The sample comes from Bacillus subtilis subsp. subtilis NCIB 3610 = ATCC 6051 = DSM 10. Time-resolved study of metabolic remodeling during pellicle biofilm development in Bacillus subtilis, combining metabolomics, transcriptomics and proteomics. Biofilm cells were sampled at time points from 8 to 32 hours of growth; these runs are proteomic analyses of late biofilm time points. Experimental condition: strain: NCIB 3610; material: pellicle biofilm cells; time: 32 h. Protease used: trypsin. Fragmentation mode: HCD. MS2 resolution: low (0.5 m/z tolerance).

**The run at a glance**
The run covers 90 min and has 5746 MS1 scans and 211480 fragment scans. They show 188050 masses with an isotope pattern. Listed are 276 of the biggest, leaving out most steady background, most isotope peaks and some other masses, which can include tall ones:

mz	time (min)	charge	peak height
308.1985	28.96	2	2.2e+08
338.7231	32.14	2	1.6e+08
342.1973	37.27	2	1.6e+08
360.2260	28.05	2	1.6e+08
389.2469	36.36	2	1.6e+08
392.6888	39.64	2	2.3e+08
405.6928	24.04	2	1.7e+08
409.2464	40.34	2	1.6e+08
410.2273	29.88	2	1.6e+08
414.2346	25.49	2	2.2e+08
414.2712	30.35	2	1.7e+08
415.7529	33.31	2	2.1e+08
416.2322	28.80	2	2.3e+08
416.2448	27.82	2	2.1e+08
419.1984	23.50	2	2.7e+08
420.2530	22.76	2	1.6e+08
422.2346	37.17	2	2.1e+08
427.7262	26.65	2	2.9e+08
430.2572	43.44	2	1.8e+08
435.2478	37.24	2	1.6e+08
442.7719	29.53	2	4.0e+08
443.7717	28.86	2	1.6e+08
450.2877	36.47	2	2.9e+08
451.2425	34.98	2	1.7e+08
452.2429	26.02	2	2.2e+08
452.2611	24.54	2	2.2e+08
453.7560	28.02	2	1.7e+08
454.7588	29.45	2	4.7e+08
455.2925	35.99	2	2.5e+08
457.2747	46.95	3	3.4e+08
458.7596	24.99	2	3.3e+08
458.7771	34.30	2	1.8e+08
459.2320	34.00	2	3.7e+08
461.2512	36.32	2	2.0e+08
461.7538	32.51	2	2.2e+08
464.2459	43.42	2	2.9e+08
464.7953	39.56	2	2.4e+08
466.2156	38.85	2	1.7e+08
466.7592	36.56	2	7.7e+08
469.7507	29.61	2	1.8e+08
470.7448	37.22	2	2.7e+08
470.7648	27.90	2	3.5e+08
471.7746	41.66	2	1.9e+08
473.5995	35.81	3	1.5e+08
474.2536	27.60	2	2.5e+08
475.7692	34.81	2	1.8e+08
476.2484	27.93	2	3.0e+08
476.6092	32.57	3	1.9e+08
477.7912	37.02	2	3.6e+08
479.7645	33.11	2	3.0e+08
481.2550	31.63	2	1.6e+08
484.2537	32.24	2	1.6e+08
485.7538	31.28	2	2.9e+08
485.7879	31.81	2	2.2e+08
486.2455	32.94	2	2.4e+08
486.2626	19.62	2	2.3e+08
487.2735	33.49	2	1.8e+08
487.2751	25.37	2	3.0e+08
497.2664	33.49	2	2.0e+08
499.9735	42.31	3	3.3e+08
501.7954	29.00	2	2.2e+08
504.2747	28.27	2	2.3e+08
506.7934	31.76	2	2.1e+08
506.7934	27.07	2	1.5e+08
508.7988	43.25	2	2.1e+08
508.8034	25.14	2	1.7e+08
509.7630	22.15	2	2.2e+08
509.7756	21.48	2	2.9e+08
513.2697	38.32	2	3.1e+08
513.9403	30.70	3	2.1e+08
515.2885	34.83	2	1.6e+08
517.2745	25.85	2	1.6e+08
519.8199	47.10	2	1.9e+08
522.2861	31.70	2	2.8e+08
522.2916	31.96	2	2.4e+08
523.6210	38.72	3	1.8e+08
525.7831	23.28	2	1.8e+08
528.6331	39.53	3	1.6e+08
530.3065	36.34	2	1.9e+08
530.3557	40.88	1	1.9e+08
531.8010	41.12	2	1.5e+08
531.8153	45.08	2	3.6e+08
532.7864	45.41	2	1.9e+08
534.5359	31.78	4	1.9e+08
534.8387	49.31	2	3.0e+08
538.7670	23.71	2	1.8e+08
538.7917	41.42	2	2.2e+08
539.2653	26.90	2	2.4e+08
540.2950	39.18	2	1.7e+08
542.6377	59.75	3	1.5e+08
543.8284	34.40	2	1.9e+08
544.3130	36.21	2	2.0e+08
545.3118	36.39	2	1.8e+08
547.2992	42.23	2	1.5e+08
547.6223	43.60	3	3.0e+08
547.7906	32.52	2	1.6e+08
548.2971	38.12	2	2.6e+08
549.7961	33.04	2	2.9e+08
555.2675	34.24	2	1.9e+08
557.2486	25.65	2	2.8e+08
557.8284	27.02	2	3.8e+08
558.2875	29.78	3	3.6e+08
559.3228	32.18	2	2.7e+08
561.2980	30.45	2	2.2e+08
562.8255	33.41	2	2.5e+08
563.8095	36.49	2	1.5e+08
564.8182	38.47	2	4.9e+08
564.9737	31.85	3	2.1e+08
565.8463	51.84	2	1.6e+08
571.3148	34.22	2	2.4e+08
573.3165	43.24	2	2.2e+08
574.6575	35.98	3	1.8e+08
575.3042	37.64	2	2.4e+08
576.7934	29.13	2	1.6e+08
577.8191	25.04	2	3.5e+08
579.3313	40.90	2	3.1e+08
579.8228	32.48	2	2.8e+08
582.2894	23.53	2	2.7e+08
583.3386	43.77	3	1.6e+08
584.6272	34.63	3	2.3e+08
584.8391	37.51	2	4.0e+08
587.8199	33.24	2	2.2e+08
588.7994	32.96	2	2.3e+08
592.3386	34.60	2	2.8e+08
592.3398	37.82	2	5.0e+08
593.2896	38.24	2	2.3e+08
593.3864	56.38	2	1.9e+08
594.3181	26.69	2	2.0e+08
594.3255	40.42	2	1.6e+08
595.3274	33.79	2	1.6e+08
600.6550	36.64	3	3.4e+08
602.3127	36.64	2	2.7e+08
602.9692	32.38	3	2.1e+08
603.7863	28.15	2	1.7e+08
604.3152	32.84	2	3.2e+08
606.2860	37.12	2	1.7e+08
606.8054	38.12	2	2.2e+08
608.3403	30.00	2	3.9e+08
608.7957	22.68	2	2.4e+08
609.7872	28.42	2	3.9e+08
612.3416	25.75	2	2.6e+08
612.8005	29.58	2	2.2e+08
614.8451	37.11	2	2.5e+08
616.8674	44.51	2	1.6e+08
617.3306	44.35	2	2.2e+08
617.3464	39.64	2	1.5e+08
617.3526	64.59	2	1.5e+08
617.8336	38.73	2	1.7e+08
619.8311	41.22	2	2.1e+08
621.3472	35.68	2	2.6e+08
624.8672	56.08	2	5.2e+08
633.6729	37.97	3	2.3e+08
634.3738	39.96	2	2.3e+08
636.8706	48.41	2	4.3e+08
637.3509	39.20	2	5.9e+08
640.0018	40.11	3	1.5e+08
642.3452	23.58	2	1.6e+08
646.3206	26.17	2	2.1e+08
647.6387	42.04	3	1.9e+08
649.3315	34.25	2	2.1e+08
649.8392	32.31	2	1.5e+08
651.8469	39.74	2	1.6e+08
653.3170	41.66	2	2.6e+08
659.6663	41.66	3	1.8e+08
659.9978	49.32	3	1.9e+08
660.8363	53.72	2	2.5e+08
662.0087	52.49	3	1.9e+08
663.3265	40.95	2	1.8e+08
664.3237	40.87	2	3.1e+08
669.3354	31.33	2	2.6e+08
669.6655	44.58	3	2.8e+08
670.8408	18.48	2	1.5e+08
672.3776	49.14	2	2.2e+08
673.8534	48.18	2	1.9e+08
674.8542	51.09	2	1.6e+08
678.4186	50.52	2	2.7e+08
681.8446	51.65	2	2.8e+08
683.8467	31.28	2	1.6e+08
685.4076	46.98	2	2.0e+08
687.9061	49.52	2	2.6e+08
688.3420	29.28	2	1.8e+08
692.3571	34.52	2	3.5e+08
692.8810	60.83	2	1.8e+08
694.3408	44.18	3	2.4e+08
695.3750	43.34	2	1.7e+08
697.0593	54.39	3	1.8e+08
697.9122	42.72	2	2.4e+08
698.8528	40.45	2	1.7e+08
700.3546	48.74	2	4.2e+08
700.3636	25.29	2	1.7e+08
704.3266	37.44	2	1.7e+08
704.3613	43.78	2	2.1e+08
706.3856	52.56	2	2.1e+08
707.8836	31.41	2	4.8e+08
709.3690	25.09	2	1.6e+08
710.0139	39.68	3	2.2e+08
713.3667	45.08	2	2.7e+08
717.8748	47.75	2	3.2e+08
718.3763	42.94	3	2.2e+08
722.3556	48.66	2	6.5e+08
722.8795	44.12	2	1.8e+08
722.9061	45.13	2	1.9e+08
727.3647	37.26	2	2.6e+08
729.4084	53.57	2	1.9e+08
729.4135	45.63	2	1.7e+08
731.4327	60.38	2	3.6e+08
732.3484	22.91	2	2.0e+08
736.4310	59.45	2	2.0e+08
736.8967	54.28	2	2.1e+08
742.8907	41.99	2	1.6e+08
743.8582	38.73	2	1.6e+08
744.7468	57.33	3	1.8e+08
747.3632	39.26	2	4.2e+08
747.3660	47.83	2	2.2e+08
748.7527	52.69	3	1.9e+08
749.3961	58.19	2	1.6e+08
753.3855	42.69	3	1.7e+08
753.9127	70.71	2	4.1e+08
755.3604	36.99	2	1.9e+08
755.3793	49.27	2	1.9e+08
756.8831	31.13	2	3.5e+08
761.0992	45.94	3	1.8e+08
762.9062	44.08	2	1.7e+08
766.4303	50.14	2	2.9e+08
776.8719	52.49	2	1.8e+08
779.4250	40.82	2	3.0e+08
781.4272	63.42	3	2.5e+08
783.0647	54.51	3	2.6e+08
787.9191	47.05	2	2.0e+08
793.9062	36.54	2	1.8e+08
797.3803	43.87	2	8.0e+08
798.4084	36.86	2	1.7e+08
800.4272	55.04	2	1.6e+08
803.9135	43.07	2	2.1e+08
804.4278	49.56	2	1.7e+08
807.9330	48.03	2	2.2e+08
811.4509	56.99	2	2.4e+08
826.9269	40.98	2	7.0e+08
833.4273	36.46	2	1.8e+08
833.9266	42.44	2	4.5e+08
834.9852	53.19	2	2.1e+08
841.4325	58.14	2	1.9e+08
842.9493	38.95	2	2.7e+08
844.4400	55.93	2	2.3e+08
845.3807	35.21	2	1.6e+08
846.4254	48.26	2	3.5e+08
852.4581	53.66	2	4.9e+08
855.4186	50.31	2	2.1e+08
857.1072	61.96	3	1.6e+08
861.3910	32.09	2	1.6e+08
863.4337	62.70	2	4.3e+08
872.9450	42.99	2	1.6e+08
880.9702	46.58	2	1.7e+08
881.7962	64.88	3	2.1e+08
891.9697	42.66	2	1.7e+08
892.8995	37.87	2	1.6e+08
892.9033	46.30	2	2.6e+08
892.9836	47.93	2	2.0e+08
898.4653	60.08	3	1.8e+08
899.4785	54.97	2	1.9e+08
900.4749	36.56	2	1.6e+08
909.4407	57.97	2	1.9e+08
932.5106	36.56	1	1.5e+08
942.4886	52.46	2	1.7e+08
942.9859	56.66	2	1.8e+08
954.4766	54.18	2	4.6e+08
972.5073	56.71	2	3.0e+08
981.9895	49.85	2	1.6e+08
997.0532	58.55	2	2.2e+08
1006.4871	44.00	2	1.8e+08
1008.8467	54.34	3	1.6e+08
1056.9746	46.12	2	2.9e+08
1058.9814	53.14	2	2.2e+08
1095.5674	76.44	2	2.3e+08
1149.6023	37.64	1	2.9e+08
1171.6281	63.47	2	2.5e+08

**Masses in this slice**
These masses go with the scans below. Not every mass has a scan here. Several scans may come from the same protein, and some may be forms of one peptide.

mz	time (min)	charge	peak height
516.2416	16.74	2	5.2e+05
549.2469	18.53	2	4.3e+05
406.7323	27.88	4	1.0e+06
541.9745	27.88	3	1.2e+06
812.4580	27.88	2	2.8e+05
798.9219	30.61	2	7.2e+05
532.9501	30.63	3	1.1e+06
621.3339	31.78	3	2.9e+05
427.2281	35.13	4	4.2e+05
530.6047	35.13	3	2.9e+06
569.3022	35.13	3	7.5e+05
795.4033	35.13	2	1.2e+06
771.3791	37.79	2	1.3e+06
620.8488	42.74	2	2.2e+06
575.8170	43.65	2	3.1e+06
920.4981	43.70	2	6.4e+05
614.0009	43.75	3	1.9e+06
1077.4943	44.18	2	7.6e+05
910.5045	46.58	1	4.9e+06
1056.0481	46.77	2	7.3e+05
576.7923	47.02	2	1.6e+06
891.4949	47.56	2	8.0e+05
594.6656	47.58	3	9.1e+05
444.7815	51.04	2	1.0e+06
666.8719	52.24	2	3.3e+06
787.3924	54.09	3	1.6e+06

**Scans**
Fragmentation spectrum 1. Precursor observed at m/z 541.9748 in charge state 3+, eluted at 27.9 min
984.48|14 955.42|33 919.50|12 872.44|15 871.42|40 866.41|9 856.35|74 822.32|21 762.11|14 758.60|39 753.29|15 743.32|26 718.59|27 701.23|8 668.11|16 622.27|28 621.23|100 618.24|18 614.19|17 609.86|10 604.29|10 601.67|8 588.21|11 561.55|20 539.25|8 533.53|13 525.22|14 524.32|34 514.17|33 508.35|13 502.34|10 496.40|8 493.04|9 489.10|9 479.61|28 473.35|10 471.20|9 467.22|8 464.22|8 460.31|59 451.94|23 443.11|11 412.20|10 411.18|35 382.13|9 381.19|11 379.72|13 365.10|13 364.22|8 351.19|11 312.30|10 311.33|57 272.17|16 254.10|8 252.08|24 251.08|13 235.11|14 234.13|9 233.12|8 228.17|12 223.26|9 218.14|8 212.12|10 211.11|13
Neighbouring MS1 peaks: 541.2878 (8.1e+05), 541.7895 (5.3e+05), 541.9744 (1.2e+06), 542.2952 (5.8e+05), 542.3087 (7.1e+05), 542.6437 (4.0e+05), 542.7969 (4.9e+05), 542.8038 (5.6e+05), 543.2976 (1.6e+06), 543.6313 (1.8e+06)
Peaks accounted for: 411.18 y3 +VHR, 524.32 y4 +L, 621.23 y5 +P, 311.33 y5^2, 379.72 y6^2 +H, 871.42 y7 +L, 984.48 y8 +I, 561.55 y9^2 +H, 618.24 y10^2 +N, 668.11 y11^2 +V, 718.59 y12^2 +T, 762.11 y13^2 +S, 753.29 b7, 866.41 b8 +L, 502.34 b9^2 +H, 604.29 y5-NH3, 412.20 y3 M+1, 525.22 y4 M+1, 872.44 y7 M+1
Suggested sequence: TSTVNHILHPLVHR
Probability correct: 99%

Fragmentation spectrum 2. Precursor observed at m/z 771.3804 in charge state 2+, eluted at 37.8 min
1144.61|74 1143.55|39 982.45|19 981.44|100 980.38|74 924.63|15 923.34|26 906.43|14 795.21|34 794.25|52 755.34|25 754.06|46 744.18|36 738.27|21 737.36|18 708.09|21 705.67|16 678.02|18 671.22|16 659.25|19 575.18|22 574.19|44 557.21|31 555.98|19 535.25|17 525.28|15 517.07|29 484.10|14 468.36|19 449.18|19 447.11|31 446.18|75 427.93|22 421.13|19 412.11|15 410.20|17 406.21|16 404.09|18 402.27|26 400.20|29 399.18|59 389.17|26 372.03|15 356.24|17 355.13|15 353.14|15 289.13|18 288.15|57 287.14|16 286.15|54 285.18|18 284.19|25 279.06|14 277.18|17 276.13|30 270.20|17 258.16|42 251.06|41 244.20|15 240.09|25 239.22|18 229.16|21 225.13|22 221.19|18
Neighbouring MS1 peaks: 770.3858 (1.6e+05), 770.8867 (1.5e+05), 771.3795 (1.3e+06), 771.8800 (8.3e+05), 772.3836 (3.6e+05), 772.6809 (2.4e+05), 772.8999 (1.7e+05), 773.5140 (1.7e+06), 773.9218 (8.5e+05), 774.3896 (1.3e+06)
Peaks accounted for: 276.13 y2 +EK, 389.17 y3 +I, 446.18 y4 +G, 574.19 y5 +Q, 737.36 y6 +Y, 794.25 y7 +G, 923.34 y8 +E, 980.38 y9 +G, 1143.55 y10 +Y, 284.19 b3 +IGL, 399.18 b4 +D, 557.21 y5-NH3, 447.11 y4 M+1, 575.18 y5 M+1, 795.21 y7 M+1
Suggested sequence: IGLDYGEGYQGIEK
Probability correct: 99%

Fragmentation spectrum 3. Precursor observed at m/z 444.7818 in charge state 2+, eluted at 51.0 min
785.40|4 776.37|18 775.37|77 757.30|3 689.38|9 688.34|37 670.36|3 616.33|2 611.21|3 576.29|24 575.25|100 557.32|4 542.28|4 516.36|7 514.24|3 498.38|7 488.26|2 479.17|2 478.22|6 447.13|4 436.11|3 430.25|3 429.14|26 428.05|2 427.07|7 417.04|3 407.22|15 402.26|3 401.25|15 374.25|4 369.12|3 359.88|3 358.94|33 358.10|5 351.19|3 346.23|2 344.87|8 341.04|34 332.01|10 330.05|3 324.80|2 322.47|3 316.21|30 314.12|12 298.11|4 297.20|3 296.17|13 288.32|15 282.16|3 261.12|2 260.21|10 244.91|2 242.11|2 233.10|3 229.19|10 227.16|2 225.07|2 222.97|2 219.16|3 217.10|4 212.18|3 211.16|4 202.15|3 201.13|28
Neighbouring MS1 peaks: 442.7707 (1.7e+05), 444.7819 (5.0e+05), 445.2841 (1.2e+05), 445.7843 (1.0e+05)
Peaks accounted for: 260.21 y2 +LK, 407.22 y3 +F, 478.22 y4 +A, 575.25 y5 +P, 288.32 y5^2, 688.34 y6 +L, 775.37 y7 +S, 201.13 b2 +IS, 314.12 b3 +L, 242.11 y2-H2O, 296.17 b3-H2O, 611.21 b6-H2O, 479.17 y4 M+1, 576.29 y5 M+1, 689.38 y6 M+1, 776.37 y7 M+1
Suggested sequence: ISLPAFLK
Probability correct: 99%

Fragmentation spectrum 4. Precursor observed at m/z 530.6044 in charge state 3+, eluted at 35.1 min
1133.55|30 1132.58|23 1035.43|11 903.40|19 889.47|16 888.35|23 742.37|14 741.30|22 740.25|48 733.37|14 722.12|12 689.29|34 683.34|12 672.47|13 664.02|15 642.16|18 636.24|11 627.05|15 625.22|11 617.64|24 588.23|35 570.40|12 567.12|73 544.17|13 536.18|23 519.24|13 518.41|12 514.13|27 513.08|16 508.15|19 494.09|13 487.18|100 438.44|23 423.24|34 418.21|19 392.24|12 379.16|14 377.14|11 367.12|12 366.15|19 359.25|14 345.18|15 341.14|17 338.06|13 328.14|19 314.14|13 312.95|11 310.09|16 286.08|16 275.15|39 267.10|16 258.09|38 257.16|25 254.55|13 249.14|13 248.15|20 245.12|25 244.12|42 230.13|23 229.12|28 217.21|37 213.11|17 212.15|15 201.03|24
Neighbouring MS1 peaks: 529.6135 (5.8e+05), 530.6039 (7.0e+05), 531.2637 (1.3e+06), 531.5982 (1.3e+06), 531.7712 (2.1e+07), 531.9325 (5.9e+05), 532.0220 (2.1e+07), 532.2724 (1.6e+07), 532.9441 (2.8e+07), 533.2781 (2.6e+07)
Peaks accounted for: 248.15 y2 +TK, 377.14 y3 +E, 514.13 y4 +H, 258.09 y4^2, 642.16 y5 +Q, 888.35 y7 +FV, 1035.43 y8 +F, 518.41 y8^2, 1132.58 y9 +P, 567.12 y9^2, 229.12 b2 +LD, 625.22 y5-NH3, 201.03 a2, 889.47 y7 M+1
Suggested sequence: LDQTPFFVQHETK
Probability correct: 99%

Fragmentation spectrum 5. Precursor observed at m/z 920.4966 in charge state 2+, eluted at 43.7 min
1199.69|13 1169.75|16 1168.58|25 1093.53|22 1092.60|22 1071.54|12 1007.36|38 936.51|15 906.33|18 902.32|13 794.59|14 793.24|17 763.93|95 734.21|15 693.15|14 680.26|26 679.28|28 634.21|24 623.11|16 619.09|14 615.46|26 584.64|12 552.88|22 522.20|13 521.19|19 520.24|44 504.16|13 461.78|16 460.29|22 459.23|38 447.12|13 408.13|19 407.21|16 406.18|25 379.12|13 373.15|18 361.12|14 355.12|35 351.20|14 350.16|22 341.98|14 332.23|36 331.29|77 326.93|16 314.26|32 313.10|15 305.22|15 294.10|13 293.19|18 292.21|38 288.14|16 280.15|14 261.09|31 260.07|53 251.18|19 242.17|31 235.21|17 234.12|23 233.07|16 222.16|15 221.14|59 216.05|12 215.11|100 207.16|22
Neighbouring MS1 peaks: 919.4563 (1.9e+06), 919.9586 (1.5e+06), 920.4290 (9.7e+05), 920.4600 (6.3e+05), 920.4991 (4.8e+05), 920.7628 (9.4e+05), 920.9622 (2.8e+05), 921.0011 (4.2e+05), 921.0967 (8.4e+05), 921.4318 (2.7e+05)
Peaks accounted for: 260.07 y2 +LK, 520.24 y4 +PY, 634.21 y5 +N, 1092.60 y9, 615.46 y10^2 +H, 763.93 y13^2 +PSL, 215.11 b2 +TL, 314.26 b3 +V, 242.17 y2-H2O, 406.18 y3-NH3, 521.19 y4 M+1
Suggested sequence: TLVPSLHSEELNPYLK
Probability correct: 99%

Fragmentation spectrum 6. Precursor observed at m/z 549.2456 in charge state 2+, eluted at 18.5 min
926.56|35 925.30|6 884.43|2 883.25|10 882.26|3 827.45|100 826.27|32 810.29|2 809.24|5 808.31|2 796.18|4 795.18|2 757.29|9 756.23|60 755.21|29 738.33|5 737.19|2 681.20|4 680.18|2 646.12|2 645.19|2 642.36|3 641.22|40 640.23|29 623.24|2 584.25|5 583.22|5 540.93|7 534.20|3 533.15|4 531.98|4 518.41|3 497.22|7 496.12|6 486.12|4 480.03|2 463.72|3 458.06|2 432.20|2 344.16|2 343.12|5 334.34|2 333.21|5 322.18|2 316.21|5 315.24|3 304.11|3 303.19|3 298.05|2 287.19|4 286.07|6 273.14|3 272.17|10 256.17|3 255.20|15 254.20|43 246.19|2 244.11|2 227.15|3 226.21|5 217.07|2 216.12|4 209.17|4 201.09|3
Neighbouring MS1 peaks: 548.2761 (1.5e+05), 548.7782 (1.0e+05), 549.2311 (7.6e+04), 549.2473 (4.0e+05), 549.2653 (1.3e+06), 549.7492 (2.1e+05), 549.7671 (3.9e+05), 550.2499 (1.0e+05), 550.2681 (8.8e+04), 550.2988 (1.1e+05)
Peaks accounted for: 432.20 y3 +EQR, 882.26 y7, 216.12 b2 +NT
Suggested sequence: NTSDFTEQR
Probability correct: 90%

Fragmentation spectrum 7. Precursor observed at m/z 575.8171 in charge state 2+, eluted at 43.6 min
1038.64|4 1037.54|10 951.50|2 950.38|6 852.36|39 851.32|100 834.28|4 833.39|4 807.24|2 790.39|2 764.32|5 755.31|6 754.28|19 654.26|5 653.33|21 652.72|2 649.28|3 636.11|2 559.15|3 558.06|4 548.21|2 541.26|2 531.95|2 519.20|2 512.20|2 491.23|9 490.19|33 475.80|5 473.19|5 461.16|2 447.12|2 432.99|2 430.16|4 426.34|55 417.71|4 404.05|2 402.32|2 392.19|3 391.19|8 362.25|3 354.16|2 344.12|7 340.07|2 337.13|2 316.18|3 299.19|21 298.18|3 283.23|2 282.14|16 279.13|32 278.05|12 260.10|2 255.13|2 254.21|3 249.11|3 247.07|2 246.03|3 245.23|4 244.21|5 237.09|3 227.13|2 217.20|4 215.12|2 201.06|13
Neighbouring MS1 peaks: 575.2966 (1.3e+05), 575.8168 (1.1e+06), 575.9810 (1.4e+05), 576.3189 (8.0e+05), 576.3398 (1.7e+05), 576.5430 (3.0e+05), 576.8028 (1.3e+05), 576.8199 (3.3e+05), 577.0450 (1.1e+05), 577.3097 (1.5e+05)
Peaks accounted for: 490.19 y4, 653.33 y5 +Y, 754.28 y6 +T, 851.32 y7 +P, 426.34 y7^2, 950.38 y8 +V, 475.80 y8^2, 1037.54 y9 +S, 201.06 b2 +IS, 473.19 y4-NH3, 833.39 y7-H2O, 282.14 b3-H2O, 491.23 y4 M+1, 654.26 y5 M+1, 755.31 y6 M+1, 852.36 y7 M+1, 951.50 y8 M+1, 1038.64 y9 M+1
Suggested sequence: ISVPTYPFAR
Probability correct: 99%

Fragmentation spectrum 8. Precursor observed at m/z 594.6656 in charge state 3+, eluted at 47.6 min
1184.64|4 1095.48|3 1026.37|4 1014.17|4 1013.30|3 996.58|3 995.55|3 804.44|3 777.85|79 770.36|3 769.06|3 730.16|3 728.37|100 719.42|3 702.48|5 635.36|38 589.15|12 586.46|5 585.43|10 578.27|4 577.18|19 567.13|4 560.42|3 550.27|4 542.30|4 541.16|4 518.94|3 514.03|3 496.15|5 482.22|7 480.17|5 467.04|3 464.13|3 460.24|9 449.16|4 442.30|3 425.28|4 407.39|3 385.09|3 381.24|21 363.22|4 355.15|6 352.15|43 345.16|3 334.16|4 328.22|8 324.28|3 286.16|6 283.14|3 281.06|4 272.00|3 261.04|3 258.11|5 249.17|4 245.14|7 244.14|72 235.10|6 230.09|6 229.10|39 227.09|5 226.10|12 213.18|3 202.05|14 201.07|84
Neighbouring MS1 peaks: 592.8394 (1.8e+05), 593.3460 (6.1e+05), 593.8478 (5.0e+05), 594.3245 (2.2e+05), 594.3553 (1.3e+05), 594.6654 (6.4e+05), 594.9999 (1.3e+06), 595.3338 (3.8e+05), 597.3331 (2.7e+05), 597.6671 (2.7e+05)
Peaks accounted for: 244.14 y2 +PK, 460.24 y4 +SE, 702.48 y6 +IE, 352.15 y6^2, 585.43 y10^2, 635.36 y11^2 +V, 728.37 y12^2 +W, 777.85 y13^2 +V, 229.10 b2 +DI, 328.22 b3 +V, 226.10 y2-H2O, 355.15 y3-H2O, 442.30 y4-H2O, 995.55 y9-H2O, 201.07 a2
Suggested sequence: DIVWVRPITIESEPK
Probability correct: 99%

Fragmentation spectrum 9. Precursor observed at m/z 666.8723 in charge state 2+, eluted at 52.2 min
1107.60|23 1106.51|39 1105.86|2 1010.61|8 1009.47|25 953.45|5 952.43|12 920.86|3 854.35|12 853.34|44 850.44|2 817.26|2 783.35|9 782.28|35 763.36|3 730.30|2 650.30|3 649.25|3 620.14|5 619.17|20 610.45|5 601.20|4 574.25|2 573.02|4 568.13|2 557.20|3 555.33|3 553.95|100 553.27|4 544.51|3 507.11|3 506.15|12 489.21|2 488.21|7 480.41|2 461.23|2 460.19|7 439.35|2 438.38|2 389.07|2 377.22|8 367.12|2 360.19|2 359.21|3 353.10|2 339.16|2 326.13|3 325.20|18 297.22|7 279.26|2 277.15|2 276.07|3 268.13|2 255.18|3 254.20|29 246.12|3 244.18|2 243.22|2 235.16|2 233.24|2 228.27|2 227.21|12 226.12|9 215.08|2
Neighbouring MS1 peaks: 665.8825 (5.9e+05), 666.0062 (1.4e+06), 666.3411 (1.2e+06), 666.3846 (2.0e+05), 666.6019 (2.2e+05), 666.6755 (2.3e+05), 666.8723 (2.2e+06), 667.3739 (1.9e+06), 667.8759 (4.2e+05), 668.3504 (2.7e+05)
Peaks accounted for: 246.12 y2 +AR, 377.22 y3 +M, 506.15 y4 +E, 619.17 y5 +L, 782.28 y6 +Y, 853.34 y7 +A, 952.43 y8 +V, 1009.47 y9 +G, 1106.51 y10 +P, 553.95 y10^2, 610.45 y11^2 +L, 227.21 b2 +IL, 480.41 b5 +PGV, 359.21 y3-H2O, 488.21 y4-H2O, 507.11 y4 M+1, 620.14 y5 M+1, 783.35 y6 M+1, 854.35 y7 M+1, 953.45 y8 M+1, 1010.61 y9 M+1, 1107.60 y10 M+1
Suggested sequence: ILPGVAYLEMAR
Probability correct: 99%

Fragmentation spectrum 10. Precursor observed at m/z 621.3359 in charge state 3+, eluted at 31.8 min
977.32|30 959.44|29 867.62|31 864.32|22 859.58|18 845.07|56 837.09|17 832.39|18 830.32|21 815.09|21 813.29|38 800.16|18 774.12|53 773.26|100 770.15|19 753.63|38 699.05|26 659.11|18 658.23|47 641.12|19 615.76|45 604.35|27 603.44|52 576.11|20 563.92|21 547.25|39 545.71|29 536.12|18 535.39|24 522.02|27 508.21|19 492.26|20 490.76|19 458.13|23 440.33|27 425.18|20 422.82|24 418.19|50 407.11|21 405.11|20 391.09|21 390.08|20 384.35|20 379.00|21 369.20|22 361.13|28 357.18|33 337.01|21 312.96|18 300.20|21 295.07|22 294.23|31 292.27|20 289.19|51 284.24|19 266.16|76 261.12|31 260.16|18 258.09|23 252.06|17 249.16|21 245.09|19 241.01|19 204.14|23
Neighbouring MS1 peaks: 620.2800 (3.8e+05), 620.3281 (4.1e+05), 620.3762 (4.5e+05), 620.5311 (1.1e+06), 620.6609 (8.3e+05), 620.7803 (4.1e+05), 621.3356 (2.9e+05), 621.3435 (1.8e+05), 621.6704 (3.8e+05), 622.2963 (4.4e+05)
Peaks accounted for: 260.16 y2 +LK, 813.29 y7, 407.11 y7^2, 658.23 b5, 773.26 b6 +D, 959.44 y8-NH3, 357.18 y3 or b3, 753.63 y12^2 or b12^2, 659.11 b5 M+1, 774.12 b6 M+1
Suggested sequence: RVTWDDLYGDRKPLK
Probability correct: 99%

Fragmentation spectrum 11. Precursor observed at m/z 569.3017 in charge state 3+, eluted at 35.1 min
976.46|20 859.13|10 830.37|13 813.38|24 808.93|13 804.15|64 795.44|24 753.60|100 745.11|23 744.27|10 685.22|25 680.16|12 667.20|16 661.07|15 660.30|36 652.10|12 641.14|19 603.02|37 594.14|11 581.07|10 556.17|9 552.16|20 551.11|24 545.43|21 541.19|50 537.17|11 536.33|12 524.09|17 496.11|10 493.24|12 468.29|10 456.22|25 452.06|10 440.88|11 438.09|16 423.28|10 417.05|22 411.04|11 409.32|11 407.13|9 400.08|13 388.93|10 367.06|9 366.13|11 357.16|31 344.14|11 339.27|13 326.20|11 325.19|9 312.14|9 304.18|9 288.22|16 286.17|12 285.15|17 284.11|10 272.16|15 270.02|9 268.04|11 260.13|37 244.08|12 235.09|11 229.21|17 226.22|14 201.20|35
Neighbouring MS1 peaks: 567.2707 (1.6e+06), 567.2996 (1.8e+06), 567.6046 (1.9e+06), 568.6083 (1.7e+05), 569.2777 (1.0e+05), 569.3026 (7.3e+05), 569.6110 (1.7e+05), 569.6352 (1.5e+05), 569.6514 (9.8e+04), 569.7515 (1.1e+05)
Against scan 10, the neutral mass is about 156.10 Da lighter. Recurring here: scan 10's y2, y7 and y7^2.
Peaks accounted for: 260.13 y2 +LK, 357.16 y3 +P, 813.38 y7, 407.13 y7^2, 976.46 y8 +Y, 545.43 y9^2 +L, 603.02 y10^2 +D, 660.30 y11^2 +D, 753.60 y12^2 +W, 804.15 y13^2 +T, 201.20 b2 +VT, 468.29 y4-NH3
Suggested sequence: VTWDDLYGDRKPLK
Probability correct: 99%

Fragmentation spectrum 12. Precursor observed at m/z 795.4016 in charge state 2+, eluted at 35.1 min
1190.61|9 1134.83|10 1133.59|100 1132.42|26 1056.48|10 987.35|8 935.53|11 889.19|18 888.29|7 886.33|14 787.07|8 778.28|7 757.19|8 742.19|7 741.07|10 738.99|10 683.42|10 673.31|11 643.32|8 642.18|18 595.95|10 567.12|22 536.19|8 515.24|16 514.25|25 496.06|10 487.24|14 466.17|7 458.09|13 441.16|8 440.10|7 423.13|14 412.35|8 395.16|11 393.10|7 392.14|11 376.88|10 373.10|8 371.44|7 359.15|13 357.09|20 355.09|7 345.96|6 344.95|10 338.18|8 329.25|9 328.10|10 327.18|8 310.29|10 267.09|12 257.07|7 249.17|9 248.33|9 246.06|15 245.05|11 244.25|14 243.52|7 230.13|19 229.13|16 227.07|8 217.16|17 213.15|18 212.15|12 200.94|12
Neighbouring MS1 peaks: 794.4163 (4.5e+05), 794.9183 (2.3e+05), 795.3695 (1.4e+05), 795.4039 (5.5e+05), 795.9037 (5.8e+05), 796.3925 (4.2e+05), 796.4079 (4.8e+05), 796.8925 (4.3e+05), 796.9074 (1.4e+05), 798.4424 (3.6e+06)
The same neutral mass as scan 4, at another charge and at about the same time. Recurring here: scan 4's b2, y3, y4, y5, y7 and y9.
Peaks accounted for: 376.88 y3 +ETK, 514.25 y4 +H, 642.18 y5 +Q, 741.07 y6 +V, 371.44 y6^2, 888.29 y7 +F, 1132.42 y9 +PF, 738.99 y12^2 +DQT, 229.13 b2 +LD, 357.09 b3 +Q, 458.09 b4 +T, 230.13 y2-H2O, 359.15 y3-H2O, 440.10 b4-H2O, 441.16 b4-NH3, 200.94 a2, 643.32 y5 M+1
Suggested sequence: LDQTPFFVQHETK
Probability correct: 99%

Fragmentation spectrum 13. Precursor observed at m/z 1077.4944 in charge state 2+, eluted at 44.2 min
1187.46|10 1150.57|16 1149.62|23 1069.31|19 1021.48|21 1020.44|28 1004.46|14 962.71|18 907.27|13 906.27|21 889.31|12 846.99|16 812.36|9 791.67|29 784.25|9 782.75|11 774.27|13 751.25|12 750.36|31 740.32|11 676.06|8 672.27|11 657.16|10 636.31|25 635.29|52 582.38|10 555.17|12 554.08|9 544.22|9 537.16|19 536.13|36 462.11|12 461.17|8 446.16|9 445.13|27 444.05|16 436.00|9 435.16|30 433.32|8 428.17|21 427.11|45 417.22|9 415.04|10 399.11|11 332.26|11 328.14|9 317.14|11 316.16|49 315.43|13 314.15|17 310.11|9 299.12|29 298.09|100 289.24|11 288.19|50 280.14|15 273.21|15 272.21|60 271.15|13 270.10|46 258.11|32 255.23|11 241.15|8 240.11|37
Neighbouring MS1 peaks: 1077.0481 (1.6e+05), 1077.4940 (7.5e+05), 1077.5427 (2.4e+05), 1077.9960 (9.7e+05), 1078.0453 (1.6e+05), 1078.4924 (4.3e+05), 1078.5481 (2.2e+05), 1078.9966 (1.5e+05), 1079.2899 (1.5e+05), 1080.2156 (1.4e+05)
Peaks accounted for: 272.21 y2 +PR, 435.16 y3 +Y, 536.13 y4 +T, 635.29 y5 +V, 750.36 y6 +D, 906.27 y8 +GV, 1020.44 y9 +N, 1149.62 y10 +E, 316.16 b2 +EW, 445.13 b3 +E, 889.31 y8-NH3, 298.09 b2-H2O, 427.11 b3-H2O, 555.17 b4-H2O, 740.32 b6-NH3, 288.19 a2, 417.22 a3 or y3-H2O, 436.00 y3 M+1, 446.16 b3 M+1, 636.31 y5 M+1, 751.25 y6 M+1, 907.27 y8 M+1, 1021.48 y9 M+1, 1150.57 y10 M+1
Suggested sequence: EWEQPSFTENGVDVTYPR
Probability correct: 99%

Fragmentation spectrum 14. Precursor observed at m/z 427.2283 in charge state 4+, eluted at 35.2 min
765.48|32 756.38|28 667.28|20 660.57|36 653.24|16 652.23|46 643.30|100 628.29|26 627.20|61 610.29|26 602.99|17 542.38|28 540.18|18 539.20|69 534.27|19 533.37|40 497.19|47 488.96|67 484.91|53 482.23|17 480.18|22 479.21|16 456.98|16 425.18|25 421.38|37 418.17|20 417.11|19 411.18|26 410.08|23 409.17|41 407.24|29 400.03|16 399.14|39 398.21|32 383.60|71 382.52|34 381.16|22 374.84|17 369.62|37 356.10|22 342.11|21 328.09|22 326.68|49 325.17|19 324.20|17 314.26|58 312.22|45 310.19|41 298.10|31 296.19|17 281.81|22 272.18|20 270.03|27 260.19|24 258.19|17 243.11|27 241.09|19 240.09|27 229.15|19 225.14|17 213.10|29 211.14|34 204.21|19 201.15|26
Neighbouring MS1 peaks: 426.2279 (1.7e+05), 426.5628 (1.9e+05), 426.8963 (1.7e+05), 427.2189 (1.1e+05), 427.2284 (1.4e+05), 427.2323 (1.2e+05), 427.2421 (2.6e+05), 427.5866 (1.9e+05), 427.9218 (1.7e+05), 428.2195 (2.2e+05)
Same neutral mass as scan 11, in a different charge state and at about the same time. Shared peaks include scan 11's b2, y2, y7^2 and y11^2.
Peaks accounted for: 260.19 y2 +LK, 756.38 y6, 407.24 y7^2 +G, 488.96 y8^2 +Y, 660.57 y11^2 +DDL, 201.15 b2 +VT, 533.37 b9^2
Suggested sequence: VTWDDLYGDRKPLK
Probability correct: 98%

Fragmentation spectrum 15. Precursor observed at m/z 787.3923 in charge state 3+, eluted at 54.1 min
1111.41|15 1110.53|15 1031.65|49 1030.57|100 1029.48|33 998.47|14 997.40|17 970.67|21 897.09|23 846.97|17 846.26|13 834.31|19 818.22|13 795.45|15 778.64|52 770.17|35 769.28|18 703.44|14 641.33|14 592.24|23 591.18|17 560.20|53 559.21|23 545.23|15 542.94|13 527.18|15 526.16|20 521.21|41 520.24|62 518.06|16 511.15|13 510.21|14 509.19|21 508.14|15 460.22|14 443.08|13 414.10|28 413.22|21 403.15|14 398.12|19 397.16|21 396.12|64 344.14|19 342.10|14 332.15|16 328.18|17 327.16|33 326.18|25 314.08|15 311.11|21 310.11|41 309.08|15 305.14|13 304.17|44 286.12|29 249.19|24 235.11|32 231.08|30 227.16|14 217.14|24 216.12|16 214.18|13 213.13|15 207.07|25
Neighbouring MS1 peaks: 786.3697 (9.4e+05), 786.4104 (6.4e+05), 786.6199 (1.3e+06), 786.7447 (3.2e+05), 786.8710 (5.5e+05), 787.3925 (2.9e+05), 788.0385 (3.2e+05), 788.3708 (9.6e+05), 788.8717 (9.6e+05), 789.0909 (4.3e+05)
Peaks accounted for: 332.15 y3 +GQK, 460.22 y4 +Q, 559.21 y5 +V, 795.45 y7 +HV, 997.40 y9 +SD, 1110.53 y10 +L, 818.22 y14^2, 897.09 y16^2 +TG, 970.67 y17^2 +F, 235.11 b2 +FS, 217.14 b2-H2O, 304.17 b3-H2O, 403.15 b4-H2O, 207.07 a2
Suggested sequence: FSSVFTGTEFFLSDHVVQGQK
Probability correct: 99%

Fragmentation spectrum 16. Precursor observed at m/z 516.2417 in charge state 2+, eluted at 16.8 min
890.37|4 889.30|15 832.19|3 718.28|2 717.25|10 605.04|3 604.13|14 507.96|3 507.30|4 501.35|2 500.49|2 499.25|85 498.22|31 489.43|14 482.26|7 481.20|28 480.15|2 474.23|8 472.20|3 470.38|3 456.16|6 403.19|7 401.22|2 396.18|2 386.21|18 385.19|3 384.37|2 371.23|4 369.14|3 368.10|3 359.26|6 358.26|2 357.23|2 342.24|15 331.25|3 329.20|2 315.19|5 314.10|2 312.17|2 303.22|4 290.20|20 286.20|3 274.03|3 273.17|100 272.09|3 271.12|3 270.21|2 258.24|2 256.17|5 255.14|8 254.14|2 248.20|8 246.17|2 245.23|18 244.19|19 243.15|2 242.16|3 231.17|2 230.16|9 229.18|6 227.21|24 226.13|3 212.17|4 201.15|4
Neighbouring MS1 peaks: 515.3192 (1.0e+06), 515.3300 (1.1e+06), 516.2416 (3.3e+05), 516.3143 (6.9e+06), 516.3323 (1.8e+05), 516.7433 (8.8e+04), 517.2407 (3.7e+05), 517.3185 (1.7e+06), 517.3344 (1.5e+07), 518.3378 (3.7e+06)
Peaks accounted for: 604.13 y5, 717.25 y6 +L, 889.30 y8 +GD, 481.20 y9^2 +A, 315.19 b4, 605.04 y5 M+1, 718.28 y6 M+1, 890.37 y8 M+1
Suggested sequence: AAGDLDGEQR
Probability correct: 90%

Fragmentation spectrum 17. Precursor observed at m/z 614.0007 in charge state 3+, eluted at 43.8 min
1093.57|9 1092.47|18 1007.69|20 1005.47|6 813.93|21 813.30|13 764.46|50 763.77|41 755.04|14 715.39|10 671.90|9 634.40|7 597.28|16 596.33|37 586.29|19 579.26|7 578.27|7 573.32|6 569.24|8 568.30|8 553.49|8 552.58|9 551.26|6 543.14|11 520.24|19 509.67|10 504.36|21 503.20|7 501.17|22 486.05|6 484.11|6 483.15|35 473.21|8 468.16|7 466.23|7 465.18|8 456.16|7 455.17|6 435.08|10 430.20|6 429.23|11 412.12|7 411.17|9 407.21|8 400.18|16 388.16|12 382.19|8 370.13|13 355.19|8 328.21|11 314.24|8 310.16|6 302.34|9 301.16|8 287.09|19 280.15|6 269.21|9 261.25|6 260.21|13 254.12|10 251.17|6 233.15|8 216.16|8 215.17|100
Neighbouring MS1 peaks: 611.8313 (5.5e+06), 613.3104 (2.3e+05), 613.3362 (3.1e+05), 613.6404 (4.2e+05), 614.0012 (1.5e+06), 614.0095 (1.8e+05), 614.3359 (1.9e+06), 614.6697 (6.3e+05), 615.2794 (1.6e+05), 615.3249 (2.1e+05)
Same neutral mass as scan 5, at another charge and at about the same time. Recurring here: scan 5's b2, b3, y2, y4, y5, y9 and y13^2.
Peaks accounted for: 260.21 y2 +LK, 520.24 y4 +PY, 634.40 y5 +N, 1005.47 y8 +EEL, 1092.47 y9 +S, 671.90 y11^2 +LH, 715.39 y12^2 +S, 763.77 y13^2 +P, 509.67 y13^3, 813.30 y14^2 +V, 215.17 b2 +TL, 314.24 b3 +V, 411.17 b4 +P, 483.15 b9^2, 755.04 y13-H2O^2
Suggested sequence: TLVPSLHSEELNPYLK
Probability correct: 99%

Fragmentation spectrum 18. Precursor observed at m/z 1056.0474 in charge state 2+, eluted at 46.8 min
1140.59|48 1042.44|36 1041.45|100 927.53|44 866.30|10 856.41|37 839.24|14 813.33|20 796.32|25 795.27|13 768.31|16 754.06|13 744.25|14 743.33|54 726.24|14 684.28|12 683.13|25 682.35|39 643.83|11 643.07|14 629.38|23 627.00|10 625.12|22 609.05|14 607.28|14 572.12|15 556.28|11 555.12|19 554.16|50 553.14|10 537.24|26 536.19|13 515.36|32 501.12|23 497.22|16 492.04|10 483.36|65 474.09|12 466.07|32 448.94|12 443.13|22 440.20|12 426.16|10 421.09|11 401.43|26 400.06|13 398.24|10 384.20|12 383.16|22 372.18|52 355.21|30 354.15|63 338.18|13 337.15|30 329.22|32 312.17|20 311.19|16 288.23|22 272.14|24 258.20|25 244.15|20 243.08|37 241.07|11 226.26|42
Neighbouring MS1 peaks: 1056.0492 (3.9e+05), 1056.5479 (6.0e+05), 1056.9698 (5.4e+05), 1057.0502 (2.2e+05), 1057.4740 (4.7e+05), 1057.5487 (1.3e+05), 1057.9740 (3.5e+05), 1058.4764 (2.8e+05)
Peaks accounted for: 288.23 y2 +IR, 401.43 y3 +L, 515.36 y4 +N, 629.38 y5 +N, 743.33 y6 +N, 856.41 y7 +L, 927.53 y8 +A, 1041.45 y9 +N, 1140.59 y10 +V, 372.18 b3 +ENQ, 501.12 b4 +E, 572.12 b5 +A, 643.07 b6 +A, 813.33 b8 +GL, 497.22 y4-H2O, 354.15 b3-H2O, 554.16 b5-H2O, 625.12 b6-H2O, 682.35 b7-H2O, 795.27 b8-H2O, 796.32 b8-NH3, 866.30 b9-H2O, 744.25 y6 M+1, 1042.44 y9 M+1
Suggested sequence: ENQEAAGLASVNALNNNLIR
Probability correct: 99%

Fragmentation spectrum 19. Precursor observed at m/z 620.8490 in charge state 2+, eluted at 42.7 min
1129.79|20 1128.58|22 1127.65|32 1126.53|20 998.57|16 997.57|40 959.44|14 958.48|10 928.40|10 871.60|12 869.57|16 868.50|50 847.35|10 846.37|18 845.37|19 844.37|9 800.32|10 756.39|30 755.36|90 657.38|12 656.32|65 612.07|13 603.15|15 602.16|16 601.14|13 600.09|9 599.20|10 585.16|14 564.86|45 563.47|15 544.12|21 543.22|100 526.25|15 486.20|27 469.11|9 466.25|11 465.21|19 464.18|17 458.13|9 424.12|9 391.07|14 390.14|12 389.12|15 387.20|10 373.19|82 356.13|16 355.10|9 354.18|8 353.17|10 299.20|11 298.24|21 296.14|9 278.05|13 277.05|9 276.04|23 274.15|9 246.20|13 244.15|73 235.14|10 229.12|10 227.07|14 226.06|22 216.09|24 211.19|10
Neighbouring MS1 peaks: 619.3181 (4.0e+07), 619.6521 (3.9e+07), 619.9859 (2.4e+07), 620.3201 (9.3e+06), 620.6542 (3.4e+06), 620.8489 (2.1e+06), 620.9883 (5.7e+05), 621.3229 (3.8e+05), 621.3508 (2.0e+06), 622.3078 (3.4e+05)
Peaks accounted for: 246.20 y2 +AR, 543.22 y5 +PLS, 656.32 y6 +I, 755.36 y7 +V, 868.50 y8 +I, 997.57 y9 +E, 1126.53 y10 +E, 244.15 b2 +NE, 373.19 b3 +E, 486.20 b4 +I, 585.16 b5 +V, 229.12 y2-NH3, 526.25 y5-NH3, 226.06 b2-H2O, 355.10 b3-H2O, 356.13 b3-NH3, 469.11 b4-NH3, 216.09 a2, 458.13 a4, 612.07 precursor-H2O^2, 544.12 y5 M+1, 657.38 y6 M+1, 756.39 y7 M+1, 869.57 y8 M+1, 998.57 y9 M+1
Suggested sequence: NEEIVIPLSAR
Probability correct: 99%

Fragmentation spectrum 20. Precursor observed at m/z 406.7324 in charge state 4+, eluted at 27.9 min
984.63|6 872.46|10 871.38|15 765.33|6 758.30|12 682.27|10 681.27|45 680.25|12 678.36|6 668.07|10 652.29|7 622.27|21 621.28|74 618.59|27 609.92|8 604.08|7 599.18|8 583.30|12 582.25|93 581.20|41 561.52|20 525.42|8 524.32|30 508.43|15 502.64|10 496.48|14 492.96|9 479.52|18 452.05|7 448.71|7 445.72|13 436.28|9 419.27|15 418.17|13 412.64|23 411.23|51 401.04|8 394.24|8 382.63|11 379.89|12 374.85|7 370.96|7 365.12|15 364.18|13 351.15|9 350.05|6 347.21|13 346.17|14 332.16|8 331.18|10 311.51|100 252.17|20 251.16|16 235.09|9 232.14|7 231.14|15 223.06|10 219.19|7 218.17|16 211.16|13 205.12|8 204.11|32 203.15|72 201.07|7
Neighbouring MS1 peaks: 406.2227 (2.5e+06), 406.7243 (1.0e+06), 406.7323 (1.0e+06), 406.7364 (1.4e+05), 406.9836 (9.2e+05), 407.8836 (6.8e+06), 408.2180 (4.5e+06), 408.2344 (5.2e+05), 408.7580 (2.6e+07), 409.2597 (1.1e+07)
Same neutral mass as scan 1, at another charge and at about the same time. Shared peaks include that scan's y4, y5, y6^2, y7, y8, y9^2, y10^2 and y11^2.
Peaks accounted for: 411.23 y3 +VHR, 524.32 y4 +L, 621.28 y5 +P, 758.30 y6 +H, 379.89 y6^2, 871.38 y7 +L, 436.28 y7^2, 984.63 y8 +I, 492.96 y8^2, 561.52 y9^2 +H, 374.85 y9^3, 618.59 y10^2 +N, 412.64 y10^3, 668.07 y11^2 +V, 445.72 y11^3, 479.52 y12^3 +T, 508.43 y13^3 +S, 394.24 y3-NH3, 525.42 y4 M+1, 872.46 y7 M+1
Suggested sequence: TSTVNHILHPLVHR
Probability correct: 99%

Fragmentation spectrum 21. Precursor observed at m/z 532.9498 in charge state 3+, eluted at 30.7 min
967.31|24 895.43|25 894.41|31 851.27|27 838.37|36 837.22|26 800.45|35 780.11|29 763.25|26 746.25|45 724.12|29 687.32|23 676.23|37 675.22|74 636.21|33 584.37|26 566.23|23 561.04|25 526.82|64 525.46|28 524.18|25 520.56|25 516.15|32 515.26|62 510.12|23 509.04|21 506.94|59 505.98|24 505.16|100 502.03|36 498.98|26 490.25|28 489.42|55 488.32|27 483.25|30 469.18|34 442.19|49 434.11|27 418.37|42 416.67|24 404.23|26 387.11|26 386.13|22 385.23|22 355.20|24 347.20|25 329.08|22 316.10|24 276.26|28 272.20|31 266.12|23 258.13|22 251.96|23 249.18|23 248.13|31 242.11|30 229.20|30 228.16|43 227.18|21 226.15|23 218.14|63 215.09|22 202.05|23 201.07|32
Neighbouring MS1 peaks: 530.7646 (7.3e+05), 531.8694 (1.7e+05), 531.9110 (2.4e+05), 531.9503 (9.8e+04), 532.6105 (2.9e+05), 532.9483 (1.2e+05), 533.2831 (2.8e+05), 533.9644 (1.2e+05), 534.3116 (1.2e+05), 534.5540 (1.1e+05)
Peaks accounted for: 248.13 y2 +TK, 418.37 y4 +GL, 505.16 y5 +S, 746.25 y8 +AGI, 780.11 b8, 851.27 b9 +A, 509.04 b5 or y11^2, 675.22 y7 or b15^2, 526.82 precursor-H2O^3, 505.98 y5 M+1
Suggested sequence: SNIGHAEAAAGISGLTK
Probability correct: 99%

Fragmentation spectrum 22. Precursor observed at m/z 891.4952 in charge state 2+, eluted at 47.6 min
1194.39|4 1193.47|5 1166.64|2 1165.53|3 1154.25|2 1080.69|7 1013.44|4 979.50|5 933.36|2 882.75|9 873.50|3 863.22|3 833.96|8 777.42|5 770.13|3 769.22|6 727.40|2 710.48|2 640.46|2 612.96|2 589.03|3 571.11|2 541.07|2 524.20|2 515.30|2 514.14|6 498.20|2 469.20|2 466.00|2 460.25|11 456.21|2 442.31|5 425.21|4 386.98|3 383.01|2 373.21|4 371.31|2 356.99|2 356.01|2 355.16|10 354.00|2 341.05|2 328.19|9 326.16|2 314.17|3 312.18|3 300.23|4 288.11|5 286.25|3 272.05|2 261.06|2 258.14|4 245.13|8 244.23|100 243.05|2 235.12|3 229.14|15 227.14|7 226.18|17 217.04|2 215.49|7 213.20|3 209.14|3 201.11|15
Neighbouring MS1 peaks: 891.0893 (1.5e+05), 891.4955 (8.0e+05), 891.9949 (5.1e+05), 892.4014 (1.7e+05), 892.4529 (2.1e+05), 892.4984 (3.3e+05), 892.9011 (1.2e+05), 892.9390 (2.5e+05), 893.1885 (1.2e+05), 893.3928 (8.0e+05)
Same neutral mass as scan 8, in a different charge state and at about the same time. Shared peaks include scan 8's b2, b3, y2 and y4.
Peaks accounted for: 244.23 y2 +PK, 373.21 y3 +E, 460.25 y4 +S, 1013.44 y9, 833.96 y14^2, 229.14 b2 +DI, 328.19 b3 +V, 514.14 b4 +W, 979.50 b8, 1080.69 b9 +T, 226.18 y2-H2O, 355.16 y3-H2O, 442.31 y4-H2O, 201.11 a2, 300.23 a3, 882.75 precursor-H2O^2, 356.01 y3-H2O M+1, 515.30 b4 M+1
Suggested sequence: DIVWVRPITIESEPK
Probability correct: 99%

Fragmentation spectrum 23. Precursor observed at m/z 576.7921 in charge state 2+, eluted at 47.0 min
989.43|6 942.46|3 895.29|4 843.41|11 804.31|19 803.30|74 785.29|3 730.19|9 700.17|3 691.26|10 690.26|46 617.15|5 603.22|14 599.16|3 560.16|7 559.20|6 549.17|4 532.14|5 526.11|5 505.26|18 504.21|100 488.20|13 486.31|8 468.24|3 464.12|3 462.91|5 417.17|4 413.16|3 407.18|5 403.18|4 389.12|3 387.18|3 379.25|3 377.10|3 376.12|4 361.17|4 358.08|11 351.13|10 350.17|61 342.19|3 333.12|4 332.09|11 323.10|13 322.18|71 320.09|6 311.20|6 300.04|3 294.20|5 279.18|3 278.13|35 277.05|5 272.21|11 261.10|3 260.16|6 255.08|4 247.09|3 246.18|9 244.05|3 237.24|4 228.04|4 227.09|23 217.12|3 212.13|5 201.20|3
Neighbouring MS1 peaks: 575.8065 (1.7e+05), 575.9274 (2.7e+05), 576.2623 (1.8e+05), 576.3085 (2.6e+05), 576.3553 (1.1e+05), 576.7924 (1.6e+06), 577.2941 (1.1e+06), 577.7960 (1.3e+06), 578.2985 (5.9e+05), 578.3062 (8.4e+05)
Peaks accounted for: 278.13 y2 +MK, 407.18 y3 +E, 504.21 y4 +P, 603.22 y5 +V, 690.26 y6 +S, 803.30 y7 +I, 989.43 y8 +W, 350.17 b2 +YW, 260.16 y2-H2O, 389.12 y3-H2O, 785.29 y7-H2O, 332.09 b2-H2O, 532.14 b4-H2O, 322.18 a2, 486.31 y8-H2O^2 or y4-H2O, 351.13 b2 M+1, 505.26 y4 M+1, 691.26 y6 M+1, 804.31 y7 M+1
Suggested sequence: YWISVPEMK
Probability correct: 99%

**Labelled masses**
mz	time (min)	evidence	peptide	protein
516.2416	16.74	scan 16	AAGDLDGEQR	pksM
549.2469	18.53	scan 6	NTSDFTEQR	pksM
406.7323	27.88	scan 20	TSTVNHILHPLVHR	pksM
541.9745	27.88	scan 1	TSTVNHILHPLVHR	pksM
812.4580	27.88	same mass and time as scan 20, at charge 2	TSTVNHILHPLVHR	pksM
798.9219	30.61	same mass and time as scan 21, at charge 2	SNIGHAEAAAGISGLTK	pksM
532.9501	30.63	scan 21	SNIGHAEAAAGISGLTK	pksM
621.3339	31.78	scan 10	RVTWDDLYGDRKPLK	pksM
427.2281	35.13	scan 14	VTWDDLYGDRKPLK	pksM
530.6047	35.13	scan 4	LDQTPFFVQHETK	pksM
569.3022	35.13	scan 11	VTWDDLYGDRKPLK	pksM
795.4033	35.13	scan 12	LDQTPFFVQHETK	pksM
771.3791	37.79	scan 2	IGLDYGEGYQGIEK	pksM
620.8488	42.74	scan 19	NEEIVIPLSAR	pksM
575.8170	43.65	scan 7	ISVPTYPFAR	pksM
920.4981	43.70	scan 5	TLVPSLHSEELNPYLK	pksM
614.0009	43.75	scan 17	TLVPSLHSEELNPYLK	pksM
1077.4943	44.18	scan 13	EWEQPSFTENGVDVTYPR	pksM
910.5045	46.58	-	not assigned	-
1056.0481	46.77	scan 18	ENQEAAGLASVNALNNNLIR	pksM
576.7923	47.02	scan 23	YWISVPEMK	pksM
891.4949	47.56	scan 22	DIVWVRPITIESEPK	pksM
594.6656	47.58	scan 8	DIVWVRPITIESEPK	pksM
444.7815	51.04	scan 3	ISLPAFLK	pksM
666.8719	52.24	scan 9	ILPGVAYLEMAR	pksM
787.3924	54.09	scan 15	FSSVFTGTEFFLSDHVVQGQK	pksM

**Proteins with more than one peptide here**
- Scans 1, 2, 3, 4, 5, 6, 7, 8, 9, 10, 11, 12, 13, 14, 15, 16, 17, 18, 19, 20, 21, 22 and 23: 18 peptides of Polyketide synthase PksM (pksM, P40872). These scans cover residues 740-756, 765-811, 846-856, 930-949, 965-989, 992-1056, 1062-1071, 1077-1091, 1165-1178 and 1190-1197 of its 4262 residues.